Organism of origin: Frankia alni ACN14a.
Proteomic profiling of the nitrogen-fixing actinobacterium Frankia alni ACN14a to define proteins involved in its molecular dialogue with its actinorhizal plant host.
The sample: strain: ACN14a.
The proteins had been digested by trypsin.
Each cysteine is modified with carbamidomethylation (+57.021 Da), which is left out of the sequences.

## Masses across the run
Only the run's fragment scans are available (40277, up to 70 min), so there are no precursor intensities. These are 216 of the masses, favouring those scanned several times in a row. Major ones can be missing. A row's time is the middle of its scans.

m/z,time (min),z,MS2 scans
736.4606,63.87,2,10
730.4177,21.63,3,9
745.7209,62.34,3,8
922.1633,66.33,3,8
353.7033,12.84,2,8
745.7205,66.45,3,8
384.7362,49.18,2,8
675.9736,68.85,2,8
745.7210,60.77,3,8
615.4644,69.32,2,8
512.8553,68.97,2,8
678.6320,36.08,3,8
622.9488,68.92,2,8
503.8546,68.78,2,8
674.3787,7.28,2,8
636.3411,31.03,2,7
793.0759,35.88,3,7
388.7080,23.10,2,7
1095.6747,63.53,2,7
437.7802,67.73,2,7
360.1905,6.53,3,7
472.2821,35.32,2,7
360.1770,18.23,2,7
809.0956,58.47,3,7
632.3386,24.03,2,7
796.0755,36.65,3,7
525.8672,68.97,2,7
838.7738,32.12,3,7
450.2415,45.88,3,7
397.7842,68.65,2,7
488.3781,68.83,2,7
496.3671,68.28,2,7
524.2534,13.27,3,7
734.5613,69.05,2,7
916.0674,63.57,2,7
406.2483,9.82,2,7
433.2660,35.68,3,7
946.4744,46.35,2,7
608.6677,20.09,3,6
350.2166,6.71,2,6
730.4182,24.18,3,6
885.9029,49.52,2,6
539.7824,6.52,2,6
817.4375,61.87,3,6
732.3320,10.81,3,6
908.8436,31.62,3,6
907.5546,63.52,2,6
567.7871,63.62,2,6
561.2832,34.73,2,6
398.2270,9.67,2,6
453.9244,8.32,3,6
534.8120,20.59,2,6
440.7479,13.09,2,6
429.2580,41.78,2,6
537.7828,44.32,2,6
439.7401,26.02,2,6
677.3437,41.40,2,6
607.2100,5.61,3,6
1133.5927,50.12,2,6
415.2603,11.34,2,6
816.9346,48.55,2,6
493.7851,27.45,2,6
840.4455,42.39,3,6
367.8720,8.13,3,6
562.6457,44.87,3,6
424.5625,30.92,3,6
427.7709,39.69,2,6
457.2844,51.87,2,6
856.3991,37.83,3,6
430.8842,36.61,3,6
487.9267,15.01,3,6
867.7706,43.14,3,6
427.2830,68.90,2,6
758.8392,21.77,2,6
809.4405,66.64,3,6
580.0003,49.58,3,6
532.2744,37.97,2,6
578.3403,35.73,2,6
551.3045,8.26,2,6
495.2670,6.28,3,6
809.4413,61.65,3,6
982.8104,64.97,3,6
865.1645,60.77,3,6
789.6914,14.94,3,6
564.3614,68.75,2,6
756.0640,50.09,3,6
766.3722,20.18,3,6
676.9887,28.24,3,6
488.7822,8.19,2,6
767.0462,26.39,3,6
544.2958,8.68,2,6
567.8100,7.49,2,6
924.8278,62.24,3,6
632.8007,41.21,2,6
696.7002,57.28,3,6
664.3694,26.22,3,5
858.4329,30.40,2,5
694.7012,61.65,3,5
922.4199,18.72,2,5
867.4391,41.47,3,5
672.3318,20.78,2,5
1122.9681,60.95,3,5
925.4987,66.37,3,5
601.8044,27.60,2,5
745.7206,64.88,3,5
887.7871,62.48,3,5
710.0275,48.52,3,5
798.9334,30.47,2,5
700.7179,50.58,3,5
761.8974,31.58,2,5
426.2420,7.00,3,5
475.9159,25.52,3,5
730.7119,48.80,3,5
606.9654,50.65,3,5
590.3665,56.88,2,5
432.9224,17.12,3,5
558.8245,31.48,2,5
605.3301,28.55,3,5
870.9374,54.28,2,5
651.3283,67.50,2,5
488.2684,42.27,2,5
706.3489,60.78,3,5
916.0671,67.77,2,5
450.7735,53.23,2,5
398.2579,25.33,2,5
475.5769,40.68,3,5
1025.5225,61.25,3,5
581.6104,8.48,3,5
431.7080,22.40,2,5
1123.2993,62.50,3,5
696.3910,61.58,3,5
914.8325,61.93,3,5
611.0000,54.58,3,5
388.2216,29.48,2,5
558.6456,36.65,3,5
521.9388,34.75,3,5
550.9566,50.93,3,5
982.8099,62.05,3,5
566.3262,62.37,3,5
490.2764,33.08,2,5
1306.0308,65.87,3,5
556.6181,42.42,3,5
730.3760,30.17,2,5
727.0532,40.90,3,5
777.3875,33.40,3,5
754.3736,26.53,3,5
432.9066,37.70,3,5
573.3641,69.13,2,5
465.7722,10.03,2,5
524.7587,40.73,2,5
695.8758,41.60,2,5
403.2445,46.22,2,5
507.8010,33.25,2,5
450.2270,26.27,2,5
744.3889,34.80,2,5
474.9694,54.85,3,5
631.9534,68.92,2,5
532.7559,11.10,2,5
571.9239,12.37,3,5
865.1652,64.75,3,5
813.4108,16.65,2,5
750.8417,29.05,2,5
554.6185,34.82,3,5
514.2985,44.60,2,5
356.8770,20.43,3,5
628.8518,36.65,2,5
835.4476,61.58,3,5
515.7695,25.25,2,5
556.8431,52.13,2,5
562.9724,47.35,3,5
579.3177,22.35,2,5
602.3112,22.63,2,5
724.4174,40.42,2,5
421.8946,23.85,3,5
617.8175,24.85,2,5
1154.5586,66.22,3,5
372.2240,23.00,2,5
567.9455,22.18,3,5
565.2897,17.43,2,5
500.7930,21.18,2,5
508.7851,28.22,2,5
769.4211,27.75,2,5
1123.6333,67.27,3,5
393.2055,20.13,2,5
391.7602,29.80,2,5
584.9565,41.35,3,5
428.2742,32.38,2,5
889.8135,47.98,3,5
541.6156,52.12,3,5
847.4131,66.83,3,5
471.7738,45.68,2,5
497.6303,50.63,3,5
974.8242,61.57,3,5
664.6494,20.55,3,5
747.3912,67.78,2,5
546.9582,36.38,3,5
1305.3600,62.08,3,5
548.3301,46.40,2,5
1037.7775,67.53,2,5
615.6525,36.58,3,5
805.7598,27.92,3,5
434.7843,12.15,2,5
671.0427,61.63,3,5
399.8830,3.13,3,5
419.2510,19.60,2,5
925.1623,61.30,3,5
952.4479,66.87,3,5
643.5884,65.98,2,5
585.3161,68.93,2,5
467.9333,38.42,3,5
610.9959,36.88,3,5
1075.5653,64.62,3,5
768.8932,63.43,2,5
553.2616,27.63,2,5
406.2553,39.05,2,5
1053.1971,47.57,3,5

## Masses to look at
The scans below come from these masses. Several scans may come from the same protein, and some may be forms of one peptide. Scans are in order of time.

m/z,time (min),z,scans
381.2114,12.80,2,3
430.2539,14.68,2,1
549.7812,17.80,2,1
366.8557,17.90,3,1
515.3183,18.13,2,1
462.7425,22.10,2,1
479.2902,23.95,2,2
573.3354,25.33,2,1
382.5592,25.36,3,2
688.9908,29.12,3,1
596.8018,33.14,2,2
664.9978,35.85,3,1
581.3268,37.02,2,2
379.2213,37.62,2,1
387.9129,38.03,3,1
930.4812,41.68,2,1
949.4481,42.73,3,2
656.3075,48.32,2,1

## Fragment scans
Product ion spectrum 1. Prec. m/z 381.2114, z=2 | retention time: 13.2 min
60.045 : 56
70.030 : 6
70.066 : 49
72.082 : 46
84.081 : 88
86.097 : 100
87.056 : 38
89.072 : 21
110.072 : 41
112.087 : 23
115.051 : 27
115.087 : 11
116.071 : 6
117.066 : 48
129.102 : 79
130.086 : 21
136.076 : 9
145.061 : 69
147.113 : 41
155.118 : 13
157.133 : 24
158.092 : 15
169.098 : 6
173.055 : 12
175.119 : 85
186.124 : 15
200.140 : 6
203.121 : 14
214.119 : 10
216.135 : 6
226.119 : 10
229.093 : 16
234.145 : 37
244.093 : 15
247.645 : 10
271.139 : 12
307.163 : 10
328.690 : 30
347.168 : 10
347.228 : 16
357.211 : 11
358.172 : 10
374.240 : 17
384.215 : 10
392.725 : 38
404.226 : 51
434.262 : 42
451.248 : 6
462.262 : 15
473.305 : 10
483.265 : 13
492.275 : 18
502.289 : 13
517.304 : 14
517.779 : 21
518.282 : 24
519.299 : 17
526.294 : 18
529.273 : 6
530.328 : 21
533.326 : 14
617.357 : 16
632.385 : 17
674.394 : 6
Best hit: SGSGVNIK - fairly high, 95%
Annotation: 147.113 (y(1)), 374.240 (y(3)), 473.305 (y(4)), 530.328 (y(5)), 617.357 (y(6)), 145.061 (b(2)), 129.102 (y(1)-H2O), 130.086 (y(1)-NH3), 357.211 (y(3)-NH3), 328.690 (y(7)-H2O²⁺), 60.045 (a(1)), 117.066 (a(2)), 271.139 (int(GVN)), 358.172 (int(SGVN)), 72.082 (immonium V), 84.081 (immonium K-NH3), 86.097 (immonium L/I), 87.056 (immonium N)
Likely also present: GGNVSLSK (2+, m/z 381.21): 115.051 (b(2)), 229.093 (b(3)), 234.145 (y(2)), 347.228 (y(3)), 434.262 (y(4)), 533.326 (y(5))

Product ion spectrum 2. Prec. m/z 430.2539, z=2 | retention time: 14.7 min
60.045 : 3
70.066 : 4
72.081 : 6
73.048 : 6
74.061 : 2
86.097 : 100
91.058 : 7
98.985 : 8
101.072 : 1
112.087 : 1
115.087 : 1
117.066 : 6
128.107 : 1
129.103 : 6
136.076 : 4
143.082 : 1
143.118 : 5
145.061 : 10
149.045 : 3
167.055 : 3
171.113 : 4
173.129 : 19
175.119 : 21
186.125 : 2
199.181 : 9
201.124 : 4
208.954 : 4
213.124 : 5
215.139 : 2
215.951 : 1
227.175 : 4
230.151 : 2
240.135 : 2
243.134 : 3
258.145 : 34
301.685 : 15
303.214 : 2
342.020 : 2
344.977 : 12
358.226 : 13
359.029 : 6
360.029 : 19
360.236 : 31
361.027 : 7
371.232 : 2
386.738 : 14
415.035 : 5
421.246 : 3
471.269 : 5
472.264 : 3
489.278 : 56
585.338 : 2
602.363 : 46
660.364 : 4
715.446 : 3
Best hit: none found

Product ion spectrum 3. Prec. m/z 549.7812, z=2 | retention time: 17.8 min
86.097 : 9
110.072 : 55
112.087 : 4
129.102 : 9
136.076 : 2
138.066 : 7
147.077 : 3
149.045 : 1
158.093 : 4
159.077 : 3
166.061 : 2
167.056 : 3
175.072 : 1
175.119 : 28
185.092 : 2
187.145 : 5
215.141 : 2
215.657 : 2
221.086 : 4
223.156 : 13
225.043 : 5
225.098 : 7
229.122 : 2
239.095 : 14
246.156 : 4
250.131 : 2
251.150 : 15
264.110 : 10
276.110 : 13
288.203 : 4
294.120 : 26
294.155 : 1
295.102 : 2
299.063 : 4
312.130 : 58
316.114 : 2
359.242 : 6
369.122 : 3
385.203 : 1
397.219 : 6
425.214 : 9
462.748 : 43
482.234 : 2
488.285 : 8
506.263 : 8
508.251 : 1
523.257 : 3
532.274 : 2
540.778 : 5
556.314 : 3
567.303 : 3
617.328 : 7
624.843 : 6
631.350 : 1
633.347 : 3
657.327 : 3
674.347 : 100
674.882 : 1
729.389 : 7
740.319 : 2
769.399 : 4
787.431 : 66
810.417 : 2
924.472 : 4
Best hit: SSHLGEEIAR - high, 99%
Annotation: 175.119 (y(1)), 246.156 (y(2)), 359.242 (y(3)), 488.285 (y(4)), 617.328 (y(5)), 674.347 (y(6)), 787.431 (y(7)), 462.748 (y(8)²⁺), 506.263 (y(9)²⁺), 175.072 (b(2)), 312.130 (b(3)), 425.214 (b(4)), 482.234 (b(5)), 740.319 (b(7)), 158.093 (y(1)-NH3), 657.327 (y(6)-NH3), 294.120 (b(3)-H2O), 147.077 (a(2)), 397.219 (a(4)), 540.778 (p-H2O²⁺), 223.156 (int(HL-CO)), 225.098 (int(SH)), 251.150 (int(HL)), 316.114 (int(GEE)), 86.097 (immonium L/I), 110.072 (immonium H), 112.087 (immonium R-NH3)

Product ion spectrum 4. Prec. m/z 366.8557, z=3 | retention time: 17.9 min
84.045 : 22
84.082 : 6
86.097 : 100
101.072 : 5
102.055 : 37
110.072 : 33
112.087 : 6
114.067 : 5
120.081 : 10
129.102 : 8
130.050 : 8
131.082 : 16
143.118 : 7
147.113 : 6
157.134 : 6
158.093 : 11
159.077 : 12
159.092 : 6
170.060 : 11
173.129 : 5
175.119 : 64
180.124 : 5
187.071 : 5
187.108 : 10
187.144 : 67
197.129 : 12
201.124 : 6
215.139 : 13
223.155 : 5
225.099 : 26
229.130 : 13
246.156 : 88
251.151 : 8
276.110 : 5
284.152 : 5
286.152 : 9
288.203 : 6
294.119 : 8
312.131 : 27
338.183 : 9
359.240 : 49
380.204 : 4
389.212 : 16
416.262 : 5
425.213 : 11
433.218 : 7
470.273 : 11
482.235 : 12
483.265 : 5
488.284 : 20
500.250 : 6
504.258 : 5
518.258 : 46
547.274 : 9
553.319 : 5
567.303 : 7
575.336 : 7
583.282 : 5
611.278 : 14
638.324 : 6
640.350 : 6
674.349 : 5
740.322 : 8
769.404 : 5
Same neutral mass as scan 3, at another charge and at about the same time. The peaks in common include that scan's b(4), b(5), b(7), y(1), y(2), y(3), y(4) and y(6).
Best hit: SSHLGEEIAR - high, 99%
Annotation: 175.119 (y(1)), 246.156 (y(2)), 359.240 (y(3)), 180.124 (y(3)²⁺), 488.284 (y(4)), 674.349 (y(6)), 312.131 (b(3)), 425.213 (b(4)), 482.235 (b(5)), 611.278 (b(6)), 740.322 (b(7)), 158.093 (y(1)-NH3), 229.130 (y(2)-NH3), 470.273 (y(4)-H2O), 294.119 (b(3)-H2O), 583.282 (a(6)), 159.077 (int(GE-CO)), 187.071 (int(GE)), 223.155 (int(HL-CO)), 225.099 (int(SH)), 251.151 (int(HL)), 338.183 (int(SHL)), 84.045 (immonium E-H2O), 86.097 (immonium L/I), 102.055 (immonium E), 110.072 (immonium H), 112.087 (immonium R-NH3)

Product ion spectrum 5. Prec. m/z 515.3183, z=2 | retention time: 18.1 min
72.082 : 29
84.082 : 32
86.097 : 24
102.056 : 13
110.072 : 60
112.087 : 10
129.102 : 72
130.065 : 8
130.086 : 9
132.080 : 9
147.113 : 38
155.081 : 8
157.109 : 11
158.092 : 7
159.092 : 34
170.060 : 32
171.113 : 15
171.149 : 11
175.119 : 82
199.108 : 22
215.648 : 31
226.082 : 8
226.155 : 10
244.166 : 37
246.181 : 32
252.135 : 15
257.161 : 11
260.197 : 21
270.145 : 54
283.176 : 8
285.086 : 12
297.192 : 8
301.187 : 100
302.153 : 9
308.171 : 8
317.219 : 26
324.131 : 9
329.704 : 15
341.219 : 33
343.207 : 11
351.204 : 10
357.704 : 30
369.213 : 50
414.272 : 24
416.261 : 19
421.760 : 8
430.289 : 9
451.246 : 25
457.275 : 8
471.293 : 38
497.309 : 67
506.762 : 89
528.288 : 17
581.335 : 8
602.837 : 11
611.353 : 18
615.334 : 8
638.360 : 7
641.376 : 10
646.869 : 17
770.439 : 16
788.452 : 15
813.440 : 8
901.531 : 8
Best hit: KIKIDGDLK - fairly high, 90%
Annotation: 147.113 (y(1)), 260.197 (y(2)), 788.452 (y(7)), 901.531 (y(8)), 770.439 (b(7)), 129.102 (y(1)-H2O), 130.086 (y(1)-NH3), 84.082 (immonium K-NH3), 86.097 (immonium L/I)

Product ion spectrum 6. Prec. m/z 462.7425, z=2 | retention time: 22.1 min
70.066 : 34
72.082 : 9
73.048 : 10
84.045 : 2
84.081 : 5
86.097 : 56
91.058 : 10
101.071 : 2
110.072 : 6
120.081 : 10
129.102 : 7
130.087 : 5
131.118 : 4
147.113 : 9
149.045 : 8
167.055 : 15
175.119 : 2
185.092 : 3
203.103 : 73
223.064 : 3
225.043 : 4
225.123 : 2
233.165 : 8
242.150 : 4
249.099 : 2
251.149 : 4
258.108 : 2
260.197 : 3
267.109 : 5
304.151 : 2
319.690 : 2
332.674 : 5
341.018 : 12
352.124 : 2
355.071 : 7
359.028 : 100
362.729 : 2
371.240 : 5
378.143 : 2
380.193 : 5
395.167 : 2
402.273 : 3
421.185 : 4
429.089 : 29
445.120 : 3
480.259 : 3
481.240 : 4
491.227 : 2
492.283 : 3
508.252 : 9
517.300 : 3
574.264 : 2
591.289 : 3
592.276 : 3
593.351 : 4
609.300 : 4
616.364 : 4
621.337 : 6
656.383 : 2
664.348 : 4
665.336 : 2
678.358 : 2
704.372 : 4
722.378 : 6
Best hit: IQEHLTPS - high, 99%
Annotation: 203.103 (y(2)), 304.151 (y(3)), 242.150 (b(2)), 508.252 (b(4)), 621.337 (b(5)), 722.378 (b(6)), 185.092 (y(2)-H2O), 225.123 (b(2)-NH3), 491.227 (b(4)-NH3), 704.372 (b(6)-H2O), 480.259 (a(4)), 380.193 (int(EHL)), 395.167 (int(QEH)), 481.240 (int(EHLT)), 70.066 (immonium P), 84.045 (immonium E-H2O), 86.097 (immonium L/I), 101.071 (immonium Q), 110.072 (immonium H)

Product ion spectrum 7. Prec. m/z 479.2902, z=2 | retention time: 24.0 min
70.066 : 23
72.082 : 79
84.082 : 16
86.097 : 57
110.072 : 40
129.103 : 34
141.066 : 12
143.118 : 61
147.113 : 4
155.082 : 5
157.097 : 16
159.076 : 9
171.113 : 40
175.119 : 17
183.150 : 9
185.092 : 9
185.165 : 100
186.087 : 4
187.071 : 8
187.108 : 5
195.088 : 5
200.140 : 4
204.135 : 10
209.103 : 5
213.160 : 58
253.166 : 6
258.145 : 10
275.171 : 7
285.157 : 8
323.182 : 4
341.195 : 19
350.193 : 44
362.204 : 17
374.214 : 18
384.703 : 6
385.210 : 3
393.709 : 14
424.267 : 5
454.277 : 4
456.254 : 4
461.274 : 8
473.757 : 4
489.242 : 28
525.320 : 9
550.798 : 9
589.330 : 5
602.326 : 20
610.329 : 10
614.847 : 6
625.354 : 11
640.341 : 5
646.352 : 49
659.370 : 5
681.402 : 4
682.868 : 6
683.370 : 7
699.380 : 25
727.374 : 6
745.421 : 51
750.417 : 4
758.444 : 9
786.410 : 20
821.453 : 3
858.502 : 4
Best hit: VLVGQVSGAK - high, 99%
Annotation: 147.113 (y(1)), 275.171 (y(3)), 362.204 (y(4)), 461.274 (y(5)), 589.330 (y(6)), 646.352 (y(7)), 745.421 (y(8)), 858.502 (y(9)), 213.160 (b(2)), 129.103 (y(1)-H2O), 200.140 (y(2)-H2O), 258.145 (y(3)-NH3), 185.165 (a(2)), 157.097 (int(VG)), 186.087 (int(GQ)), 187.108 (int(VS)), 285.157 (int(VGQ)), 72.082 (immonium V), 84.082 (immonium K-NH3), 86.097 (immonium L/I)

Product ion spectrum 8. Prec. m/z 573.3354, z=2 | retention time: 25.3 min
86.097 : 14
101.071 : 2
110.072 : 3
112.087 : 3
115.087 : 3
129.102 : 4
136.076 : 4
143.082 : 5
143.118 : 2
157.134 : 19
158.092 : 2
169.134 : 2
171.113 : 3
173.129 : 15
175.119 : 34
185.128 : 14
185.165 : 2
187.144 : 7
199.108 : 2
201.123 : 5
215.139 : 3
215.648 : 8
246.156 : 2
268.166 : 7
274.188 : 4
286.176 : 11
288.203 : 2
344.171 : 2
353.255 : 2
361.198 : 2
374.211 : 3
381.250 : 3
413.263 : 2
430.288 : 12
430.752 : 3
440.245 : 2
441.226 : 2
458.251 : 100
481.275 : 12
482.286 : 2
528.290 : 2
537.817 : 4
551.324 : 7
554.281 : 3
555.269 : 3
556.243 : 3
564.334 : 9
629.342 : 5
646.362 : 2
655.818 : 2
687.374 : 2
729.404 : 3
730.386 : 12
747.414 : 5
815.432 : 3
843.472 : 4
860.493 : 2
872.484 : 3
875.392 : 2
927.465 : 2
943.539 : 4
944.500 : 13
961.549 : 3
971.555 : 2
Best hit: ALTITTDRVR - high, 99%
Annotation: 175.119 (y(1)), 274.188 (y(2)), 430.288 (y(3)), 646.362 (y(5)), 747.414 (y(6)), 374.211 (y(6)²⁺), 860.493 (y(7)), 430.752 (y(7)²⁺), 961.549 (y(8)), 481.275 (y(8)²⁺), 537.817 (y(9)²⁺), 185.128 (b(2)), 286.176 (b(3)), 872.484 (b(8)), 971.555 (b(9)), 158.092 (y(1)-NH3), 413.263 (y(3)-NH3), 528.290 (y(4)-NH3), 629.342 (y(5)-NH3), 729.404 (y(6)-H2O), 730.386 (y(6)-NH3), 843.472 (y(7)-NH3), 943.539 (y(8)-H2O), 268.166 (b(3)-H2O), 381.250 (b(4)-H2O), 157.134 (a(2)), 564.334 (p-H2O²⁺), 187.144 (int(LT-CO)), 215.139 (int(LT)), 86.097 (immonium L/I), 112.087 (immonium R-NH3)

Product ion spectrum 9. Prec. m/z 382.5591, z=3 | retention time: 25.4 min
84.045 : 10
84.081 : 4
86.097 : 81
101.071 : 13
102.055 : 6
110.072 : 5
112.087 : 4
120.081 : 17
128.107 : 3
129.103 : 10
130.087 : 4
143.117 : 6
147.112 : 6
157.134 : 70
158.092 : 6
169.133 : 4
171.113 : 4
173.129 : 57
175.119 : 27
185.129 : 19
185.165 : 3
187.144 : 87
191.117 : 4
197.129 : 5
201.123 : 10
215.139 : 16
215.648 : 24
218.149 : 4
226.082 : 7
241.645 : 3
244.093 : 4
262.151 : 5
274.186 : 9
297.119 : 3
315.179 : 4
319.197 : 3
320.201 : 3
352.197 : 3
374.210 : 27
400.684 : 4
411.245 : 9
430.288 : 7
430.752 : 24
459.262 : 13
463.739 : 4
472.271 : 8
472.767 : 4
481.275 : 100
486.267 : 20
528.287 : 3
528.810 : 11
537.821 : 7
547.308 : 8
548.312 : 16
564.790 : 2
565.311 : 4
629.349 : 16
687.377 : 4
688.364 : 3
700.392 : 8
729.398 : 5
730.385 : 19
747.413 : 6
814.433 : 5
The same neutral mass as scan 8, at another charge and at about the same time. Shared peaks include scan 8's y(1), y(2), y(3), y(6), y(6)²⁺, y(7)²⁺, y(8)²⁺ and y(9)²⁺.
Best hit: ALTITTDRVR - high, 99%
Annotation: 175.119 (y(1)), 274.186 (y(2)), 430.288 (y(3)), 215.648 (y(3)²⁺), 747.413 (y(6)), 374.210 (y(6)²⁺), 430.752 (y(7)²⁺), 481.275 (y(8)²⁺), 537.821 (y(9)²⁺), 185.129 (b(2)), 158.092 (y(1)-NH3), 528.287 (y(4)-NH3), 729.398 (y(6)-H2O), 730.385 (y(6)-NH3), 472.271 (y(8)-H2O²⁺), 472.767 (y(8)-NH3²⁺), 528.810 (y(9)-H2O²⁺), 157.134 (a(2)), 187.144 (int(LT-CO)), 197.129 (int(LT-H2O)), 215.139 (int(LT)), 86.097 (immonium L/I), 112.087 (immonium R-NH3)

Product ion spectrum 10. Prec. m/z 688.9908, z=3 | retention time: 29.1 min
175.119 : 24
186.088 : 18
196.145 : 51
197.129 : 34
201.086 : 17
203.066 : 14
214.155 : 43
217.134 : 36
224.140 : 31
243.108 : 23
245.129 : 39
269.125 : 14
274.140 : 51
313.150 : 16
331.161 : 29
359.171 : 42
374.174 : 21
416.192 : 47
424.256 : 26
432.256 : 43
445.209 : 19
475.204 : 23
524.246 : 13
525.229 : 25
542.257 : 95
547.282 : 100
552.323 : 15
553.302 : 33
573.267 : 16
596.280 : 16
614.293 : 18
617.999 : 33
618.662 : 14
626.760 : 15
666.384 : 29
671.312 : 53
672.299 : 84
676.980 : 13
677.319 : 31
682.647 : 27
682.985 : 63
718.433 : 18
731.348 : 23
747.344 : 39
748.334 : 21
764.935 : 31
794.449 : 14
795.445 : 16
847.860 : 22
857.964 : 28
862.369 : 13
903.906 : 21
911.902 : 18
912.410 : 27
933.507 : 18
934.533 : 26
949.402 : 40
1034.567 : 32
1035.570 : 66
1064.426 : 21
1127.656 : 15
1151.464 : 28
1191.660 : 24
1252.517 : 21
Best hit: none found

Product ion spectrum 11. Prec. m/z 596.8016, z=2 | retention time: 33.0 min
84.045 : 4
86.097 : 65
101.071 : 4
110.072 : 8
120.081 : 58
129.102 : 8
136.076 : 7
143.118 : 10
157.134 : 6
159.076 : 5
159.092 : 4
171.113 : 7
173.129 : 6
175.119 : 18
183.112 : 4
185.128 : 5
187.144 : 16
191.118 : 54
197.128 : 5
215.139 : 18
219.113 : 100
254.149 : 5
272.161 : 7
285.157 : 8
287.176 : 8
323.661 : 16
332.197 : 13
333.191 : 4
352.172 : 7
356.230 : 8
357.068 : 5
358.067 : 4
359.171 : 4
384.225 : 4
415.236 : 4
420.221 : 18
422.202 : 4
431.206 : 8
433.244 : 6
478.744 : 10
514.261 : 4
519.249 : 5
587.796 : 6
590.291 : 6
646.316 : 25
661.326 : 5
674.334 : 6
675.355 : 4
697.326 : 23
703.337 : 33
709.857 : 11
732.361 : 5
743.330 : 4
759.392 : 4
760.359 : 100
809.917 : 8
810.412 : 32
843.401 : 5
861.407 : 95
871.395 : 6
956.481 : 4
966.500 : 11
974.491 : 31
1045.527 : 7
Best hit: FALTGGPEGSTR - high, 99%
Annotation: 175.119 (y(1)), 420.221 (y(4)), 646.316 (y(6)), 323.661 (y(6)²⁺), 703.337 (y(7)), 352.172 (y(7)²⁺), 760.359 (y(8)), 861.407 (y(9)), 431.206 (y(9)²⁺), 974.491 (y(10)), 1045.527 (y(11)), 219.113 (b(2)), 332.197 (b(3)), 433.244 (b(4)), 743.330 (y(8)-NH3), 843.401 (y(9)-H2O), 422.202 (y(9)-H2O²⁺), 956.481 (y(10)-H2O), 478.744 (y(10)-H2O²⁺), 514.261 (y(11)-H2O²⁺), 415.236 (b(4)-H2O), 191.118 (a(2)), 587.796 (p-H2O²⁺), 157.134 (int(AL-CO)), 159.076 (int(TG)), 185.128 (int(AL)), 187.144 (int(LT-CO)), 197.128 (int(LT-H2O)), 215.139 (int(LT)), 254.149 (int(LTG-H2O)), 272.161 (int(LTG)), 84.045 (immonium E-H2O), 86.097 (immonium L/I), 120.081 (immonium F)
Likely also present: AGVGVIGTYNSR (2+, m/z 597.32): 285.157 (b(4)), 384.225 (b(5)), 697.326 (y(6)), 810.412 (y(7)), 966.500 (y(9))

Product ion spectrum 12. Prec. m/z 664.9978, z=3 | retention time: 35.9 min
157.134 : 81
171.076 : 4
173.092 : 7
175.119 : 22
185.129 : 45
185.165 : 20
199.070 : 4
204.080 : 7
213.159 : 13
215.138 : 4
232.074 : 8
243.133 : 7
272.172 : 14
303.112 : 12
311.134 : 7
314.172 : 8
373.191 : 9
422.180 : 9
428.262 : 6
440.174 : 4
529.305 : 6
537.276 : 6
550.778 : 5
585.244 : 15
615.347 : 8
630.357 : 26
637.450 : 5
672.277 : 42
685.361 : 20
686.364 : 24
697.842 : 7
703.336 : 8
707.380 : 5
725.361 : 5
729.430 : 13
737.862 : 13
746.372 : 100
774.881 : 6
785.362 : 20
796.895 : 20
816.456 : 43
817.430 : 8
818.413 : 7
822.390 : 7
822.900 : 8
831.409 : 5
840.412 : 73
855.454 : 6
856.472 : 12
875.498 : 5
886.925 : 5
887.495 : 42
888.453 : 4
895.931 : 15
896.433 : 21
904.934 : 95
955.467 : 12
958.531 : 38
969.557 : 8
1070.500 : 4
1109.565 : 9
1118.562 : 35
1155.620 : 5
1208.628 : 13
Best hit: ALESTPPRADAVISYSCR - high, 99%
Annotation: 175.119 (y(1)), 422.180 (y(3)), 585.244 (y(4)), 672.277 (y(5)), 785.362 (y(6)), 955.467 (y(8)), 1070.500 (y(9)), 697.842 (y(12)²⁺), 746.372 (y(13)²⁺), 796.895 (y(14)²⁺), 840.412 (y(15)²⁺), 904.934 (y(16)²⁺), 185.129 (b(2)), 314.172 (b(3)), 1109.565 (b(11)), 1208.628 (b(12)), 737.862 (y(13)-NH3²⁺), 831.409 (y(15)-H2O²⁺), 895.931 (y(16)-H2O²⁺), 157.134 (a(2)), 185.165 (int(VI-CO)), 213.159 (int(VI)), 215.138 (int(LE-CO)), 243.133 (int(LE)), 537.276 (int(PPRAD)), 896.433 (y(16)-H2O²⁺+i)

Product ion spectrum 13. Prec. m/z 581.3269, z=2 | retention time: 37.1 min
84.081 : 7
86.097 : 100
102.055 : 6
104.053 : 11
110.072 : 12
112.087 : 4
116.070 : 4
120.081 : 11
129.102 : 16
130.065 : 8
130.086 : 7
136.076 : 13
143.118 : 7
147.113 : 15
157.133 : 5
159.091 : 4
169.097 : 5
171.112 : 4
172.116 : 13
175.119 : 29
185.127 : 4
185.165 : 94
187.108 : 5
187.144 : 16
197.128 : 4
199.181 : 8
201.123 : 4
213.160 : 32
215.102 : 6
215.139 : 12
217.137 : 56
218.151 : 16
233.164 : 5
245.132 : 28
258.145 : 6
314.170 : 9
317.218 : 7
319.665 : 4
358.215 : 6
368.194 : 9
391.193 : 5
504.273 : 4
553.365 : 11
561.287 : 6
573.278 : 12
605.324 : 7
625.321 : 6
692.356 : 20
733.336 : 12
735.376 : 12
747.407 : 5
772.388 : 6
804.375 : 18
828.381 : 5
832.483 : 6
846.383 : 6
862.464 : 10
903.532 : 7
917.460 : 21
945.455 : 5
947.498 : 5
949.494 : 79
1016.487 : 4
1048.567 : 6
Best hit: IVSGLSTLSER - high, 99%
Annotation: 175.119 (y(1)), 391.193 (y(3)), 504.273 (y(4)), 605.324 (y(5)), 692.356 (y(6)), 862.464 (y(8)), 949.494 (y(9)), 1048.567 (y(10)), 213.160 (b(2)), 185.165 (a(2)), 143.118 (int(GL-CO)), 169.097 (int(VS-H2O)), 171.112 (int(GL)), 187.108 (int(VS)), 187.144 (int(TL-CO)), 197.128 (int(TL-H2O)), 201.123 (int(LS)), 215.139 (int(TL)), 258.145 (int(SGL)), 86.097 (immonium L/I), 102.055 (immonium E), 112.087 (immonium R-NH3)

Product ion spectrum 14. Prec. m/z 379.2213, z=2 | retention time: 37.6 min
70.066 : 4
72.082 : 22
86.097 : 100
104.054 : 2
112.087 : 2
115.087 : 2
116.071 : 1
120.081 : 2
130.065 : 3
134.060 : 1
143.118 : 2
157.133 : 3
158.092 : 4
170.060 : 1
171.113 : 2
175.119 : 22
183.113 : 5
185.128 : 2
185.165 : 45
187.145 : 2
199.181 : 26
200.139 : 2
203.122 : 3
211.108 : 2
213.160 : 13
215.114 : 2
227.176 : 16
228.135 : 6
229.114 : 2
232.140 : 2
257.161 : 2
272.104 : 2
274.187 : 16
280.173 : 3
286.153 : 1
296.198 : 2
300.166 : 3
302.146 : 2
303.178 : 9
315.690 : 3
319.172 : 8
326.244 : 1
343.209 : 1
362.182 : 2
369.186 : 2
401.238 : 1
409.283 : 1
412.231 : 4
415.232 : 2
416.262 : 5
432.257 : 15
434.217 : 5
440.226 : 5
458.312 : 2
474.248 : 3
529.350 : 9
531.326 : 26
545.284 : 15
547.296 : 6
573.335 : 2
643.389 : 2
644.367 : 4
Best hit: LVAPAMR - very low, 30%
Annotation: 175.119 (y(1)), 474.248 (y(4)), 545.284 (y(5)), 644.367 (y(6)), 213.160 (b(2)), 158.092 (y(1)-NH3), 229.114 (y(4)-NH3²⁺), 185.165 (a(2)), 143.118 (int(VA-CO)), 171.113 (int(VA)), 70.066 (immonium P), 72.082 (immonium V), 86.097 (immonium L/I), 104.054 (immonium M), 112.087 (immonium R-NH3)
Likely also present: LLVLGSR (2+, m/z 379.25): 227.176 (b(2)), 319.172 (y(3)), 326.244 (b(3)), 432.257 (y(4)), 531.326 (y(5))

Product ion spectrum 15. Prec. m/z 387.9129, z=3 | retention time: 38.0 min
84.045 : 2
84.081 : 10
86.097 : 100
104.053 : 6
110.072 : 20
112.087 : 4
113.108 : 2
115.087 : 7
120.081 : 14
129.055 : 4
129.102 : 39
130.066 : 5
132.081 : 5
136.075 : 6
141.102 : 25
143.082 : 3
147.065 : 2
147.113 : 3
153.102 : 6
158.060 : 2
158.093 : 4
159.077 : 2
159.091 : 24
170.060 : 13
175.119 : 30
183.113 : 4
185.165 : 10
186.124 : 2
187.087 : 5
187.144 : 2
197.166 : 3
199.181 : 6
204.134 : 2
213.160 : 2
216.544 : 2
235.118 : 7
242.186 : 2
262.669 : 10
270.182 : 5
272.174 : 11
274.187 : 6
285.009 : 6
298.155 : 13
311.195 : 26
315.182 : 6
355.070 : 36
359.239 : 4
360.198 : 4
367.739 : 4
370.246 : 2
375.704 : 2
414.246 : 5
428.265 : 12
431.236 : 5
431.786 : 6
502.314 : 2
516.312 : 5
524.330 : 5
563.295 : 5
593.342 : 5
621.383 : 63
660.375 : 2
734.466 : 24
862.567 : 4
Best hit: IWKLPHLVR - high, 98%
Annotation: 175.119 (y(1)), 274.187 (y(2)), 524.330 (y(4)), 262.669 (y(4)²⁺), 621.383 (y(5)), 311.195 (y(5)²⁺), 734.466 (y(6)), 367.739 (y(6)²⁺), 862.567 (y(7)), 431.786 (y(7)²⁺), 428.265 (b(3)), 158.093 (y(1)-NH3), 370.246 (y(3)-NH3), 516.312 (y(8)-NH3²⁺), 272.174 (a(2)), 185.165 (int(LV-CO)), 213.160 (int(LV)), 235.118 (int(PH)), 242.186 (int(KL)), 315.182 (int(WK)), 84.081 (immonium K-NH3), 86.097 (immonium L/I), 110.072 (immonium H), 112.087 (immonium R-NH3), 159.091 (immonium W)

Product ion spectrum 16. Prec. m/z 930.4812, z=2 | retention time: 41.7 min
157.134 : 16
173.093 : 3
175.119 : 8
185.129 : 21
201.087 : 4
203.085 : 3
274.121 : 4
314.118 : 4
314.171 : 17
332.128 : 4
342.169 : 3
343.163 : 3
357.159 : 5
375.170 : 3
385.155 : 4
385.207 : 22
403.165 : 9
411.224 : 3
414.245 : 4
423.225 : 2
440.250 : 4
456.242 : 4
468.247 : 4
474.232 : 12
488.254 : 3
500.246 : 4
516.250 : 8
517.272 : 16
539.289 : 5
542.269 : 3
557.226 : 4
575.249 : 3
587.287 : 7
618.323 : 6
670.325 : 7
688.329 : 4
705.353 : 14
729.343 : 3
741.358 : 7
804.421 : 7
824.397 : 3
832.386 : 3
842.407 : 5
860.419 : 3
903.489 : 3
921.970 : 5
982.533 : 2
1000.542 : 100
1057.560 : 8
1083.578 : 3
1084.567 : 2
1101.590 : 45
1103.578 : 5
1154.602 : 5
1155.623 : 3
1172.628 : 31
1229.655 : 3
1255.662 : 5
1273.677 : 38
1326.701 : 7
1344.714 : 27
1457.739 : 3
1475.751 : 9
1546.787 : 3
Best hit: AIEAMATATPVVSTPTGSR - high, 99%
Annotation: 175.119 (y(1)), 517.272 (y(5)), 618.323 (y(6)), 705.353 (y(7)), 804.421 (y(8)), 903.489 (y(9)), 1000.542 (y(10)), 1101.590 (y(11)), 1172.628 (y(12)), 1273.677 (y(13)), 1344.714 (y(14)), 1475.751 (y(15)), 1546.787 (y(16)), 185.129 (b(2)), 314.171 (b(3)), 385.207 (b(4)), 516.250 (b(5)), 587.287 (b(6)), 688.329 (b(7)), 860.419 (b(9)), 500.246 (y(5)-NH3), 982.533 (y(10)-H2O), 1083.578 (y(11)-H2O), 1084.567 (y(11)-NH3), 1255.662 (y(13)-H2O), 1326.701 (y(14)-H2O), 1457.739 (y(15)-H2O), 670.325 (b(7)-H2O), 741.358 (b(8)-H2O), 842.407 (b(9)-H2O), 157.134 (a(2)), 488.254 (a(5)), 921.970 (p-NH3²⁺), 173.093 (int(AT)), 201.087 (int(EA)), 203.085 (int(AM)), 274.121 (int(AMA)), 314.118 (int(EAM-H2O)), 332.128 (int(EAM)), 343.163 (int(PTGS)), 375.170 (int(AMAT)), 403.165 (int(EAMA))

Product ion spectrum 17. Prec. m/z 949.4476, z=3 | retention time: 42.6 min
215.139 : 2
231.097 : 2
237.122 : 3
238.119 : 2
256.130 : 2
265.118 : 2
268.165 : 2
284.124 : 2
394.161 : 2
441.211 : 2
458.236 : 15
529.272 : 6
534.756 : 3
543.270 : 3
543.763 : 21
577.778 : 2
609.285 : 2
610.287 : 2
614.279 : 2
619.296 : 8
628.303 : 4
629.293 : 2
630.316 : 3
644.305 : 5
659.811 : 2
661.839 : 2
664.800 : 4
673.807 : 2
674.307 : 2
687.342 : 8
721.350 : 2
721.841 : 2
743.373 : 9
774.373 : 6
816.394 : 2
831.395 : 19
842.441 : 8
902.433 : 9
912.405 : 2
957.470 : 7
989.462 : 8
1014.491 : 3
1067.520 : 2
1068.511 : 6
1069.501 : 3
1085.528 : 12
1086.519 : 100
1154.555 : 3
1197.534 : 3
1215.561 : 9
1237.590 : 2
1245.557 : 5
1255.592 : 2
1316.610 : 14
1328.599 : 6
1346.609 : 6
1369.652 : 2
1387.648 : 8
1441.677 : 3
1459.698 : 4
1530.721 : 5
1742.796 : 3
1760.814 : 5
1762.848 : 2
Best hit: TYELHVVDGACTLATEPSAGSGTAPADR - high, 99%
Annotation: 458.236 (y(4)), 529.272 (y(5)), 630.316 (y(6)), 687.342 (y(7)), 774.373 (y(8)), 831.395 (y(9)), 902.433 (y(10)), 989.462 (y(11)), 1086.519 (y(12)), 543.763 (y(12)²⁺), 1215.561 (y(13)), 1316.610 (y(14)), 1387.648 (y(15)), 265.118 (b(2)), 394.161 (b(3)), 644.305 (b(5)), 743.373 (b(6)), 842.441 (b(7)), 957.470 (b(8)), 1014.491 (b(9)), 1085.528 (b(10)), 543.270 (b(10)²⁺), 1245.557 (b(11)), 1346.609 (b(12)), 673.807 (b(12)²⁺), 1459.698 (b(13)), 1530.721 (b(14)), 816.394 (b(15)²⁺), 1760.814 (b(16)), 441.211 (y(4)-NH3), 1068.511 (y(12)-H2O), 1069.501 (y(12)-NH3), 534.756 (y(12)-H2O²⁺), 1067.520 (b(10)-H2O), 614.279 (b(11)-H2O²⁺), 1328.599 (b(12)-H2O), 664.800 (b(12)-H2O²⁺), 1441.677 (b(13)-H2O), 721.350 (b(13)-H2O²⁺), 1742.796 (b(16)-H2O), 237.122 (a(2)), 215.139 (int(TL)), 231.097 (int(TE)), 238.119 (int(PSA-H2O)), 256.130 (int(PSA)), 284.124 (int(PAD)), 674.307 (b(12)²⁺+i)

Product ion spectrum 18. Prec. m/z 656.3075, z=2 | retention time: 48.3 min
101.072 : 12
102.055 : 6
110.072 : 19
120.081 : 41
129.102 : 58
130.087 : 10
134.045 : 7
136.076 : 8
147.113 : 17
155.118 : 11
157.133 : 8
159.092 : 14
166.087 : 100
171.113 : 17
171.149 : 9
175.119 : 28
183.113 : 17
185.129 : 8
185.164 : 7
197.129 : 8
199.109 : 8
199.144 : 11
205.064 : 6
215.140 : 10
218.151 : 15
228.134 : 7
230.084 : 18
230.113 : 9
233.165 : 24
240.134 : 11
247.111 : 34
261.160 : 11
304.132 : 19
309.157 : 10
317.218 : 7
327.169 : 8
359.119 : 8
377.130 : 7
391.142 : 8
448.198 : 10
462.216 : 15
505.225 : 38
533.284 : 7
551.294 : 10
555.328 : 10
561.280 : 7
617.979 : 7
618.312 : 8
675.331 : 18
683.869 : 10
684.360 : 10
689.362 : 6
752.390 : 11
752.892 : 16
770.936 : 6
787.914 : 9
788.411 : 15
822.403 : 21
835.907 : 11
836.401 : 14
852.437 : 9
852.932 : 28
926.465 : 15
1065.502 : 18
Best hit: VM(+15.99)GWFGIKQDD - high, 99%
Annotation: 134.045 (y(1)), 377.130 (y(3)), 505.225 (y(4)), 618.312 (y(5)), 675.331 (y(6)), 822.403 (y(7)), 1065.502 (y(9)), 247.111 (b(2)), 304.132 (b(3)), 359.119 (y(3)-H2O), 183.113 (b(2)-CH4SO), 240.134 (b(3)-CH4SO), 391.142 (int(M(+15.99)GW)), 448.198 (int(GWFG)), 101.072 (immonium Q), 120.081 (immonium F), 159.092 (immonium W)

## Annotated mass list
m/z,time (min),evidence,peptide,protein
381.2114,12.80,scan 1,SGSGVNIK,Glycosyltransferase (Q0RCD7)
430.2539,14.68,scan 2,unknown,-
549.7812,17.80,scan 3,SSHLGEEIAR,Glycosyltransferase (Q0RCD7)
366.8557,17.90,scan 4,SSHLGEEIAR,Glycosyltransferase (Q0RCD7)
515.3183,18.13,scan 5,KIKIDGDLK,SCP2 domain-containing protein (Q0RE70)
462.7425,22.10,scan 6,IQEHLTPS,Glycosyltransferase (Q0RCD7)
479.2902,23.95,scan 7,VLVGQVSGAK,SCP2 domain-containing protein (Q0RE70)
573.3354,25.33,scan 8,ALTITTDRVR,SCP2 domain-containing protein (Q0RE70)
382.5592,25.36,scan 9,ALTITTDRVR,SCP2 domain-containing protein (Q0RE70)
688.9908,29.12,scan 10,unknown,-
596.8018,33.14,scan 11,FALTGGPEGSTR,SCP2 domain-containing protein (Q0RE70)
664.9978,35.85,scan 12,ALESTPPRADAVISYSCR,Glycosyltransferase (Q0RCD7)
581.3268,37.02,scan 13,IVSGLSTLSER,SCP2 domain-containing protein (Q0RE70)
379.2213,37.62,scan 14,LVAPAMR (only a guess),"3-oxoacyl-[acyl-carrier protein] reductase (Q0RKF2), if the peptide is right"
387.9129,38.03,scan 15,IWKLPHLVR,Glycosyltransferase (Q0RCD7)
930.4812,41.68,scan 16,AIEAMATATPVVSTPTGSR,Glycosyltransferase (Q0RCD7)
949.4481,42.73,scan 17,TYELHVVDGACTLATEPSAGSGTAPADR,SCP2 domain-containing protein (Q0RE70)
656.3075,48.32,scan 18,VM(+15.99)GWFGIKQDD,SCP2 domain-containing protein (Q0RE70)

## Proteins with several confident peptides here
- Scans 1, 3, 4, 6, 12, 15 and 16: 6 peptides of Glycosyltransferase (FRAAL6265, Q0RCD7). These scans cover residues 98-134, 317-343 and 400-407 of its 407 residues.
- Scans 5, 7, 8, 9, 11, 13, 17 and 18: 7 peptides of SCP2 domain-containing protein (FRAAL5608, Q0RE70). These scans cover residues 15-25, 65-114, 118-127, 133-141 and 146-156 of its 156 residues.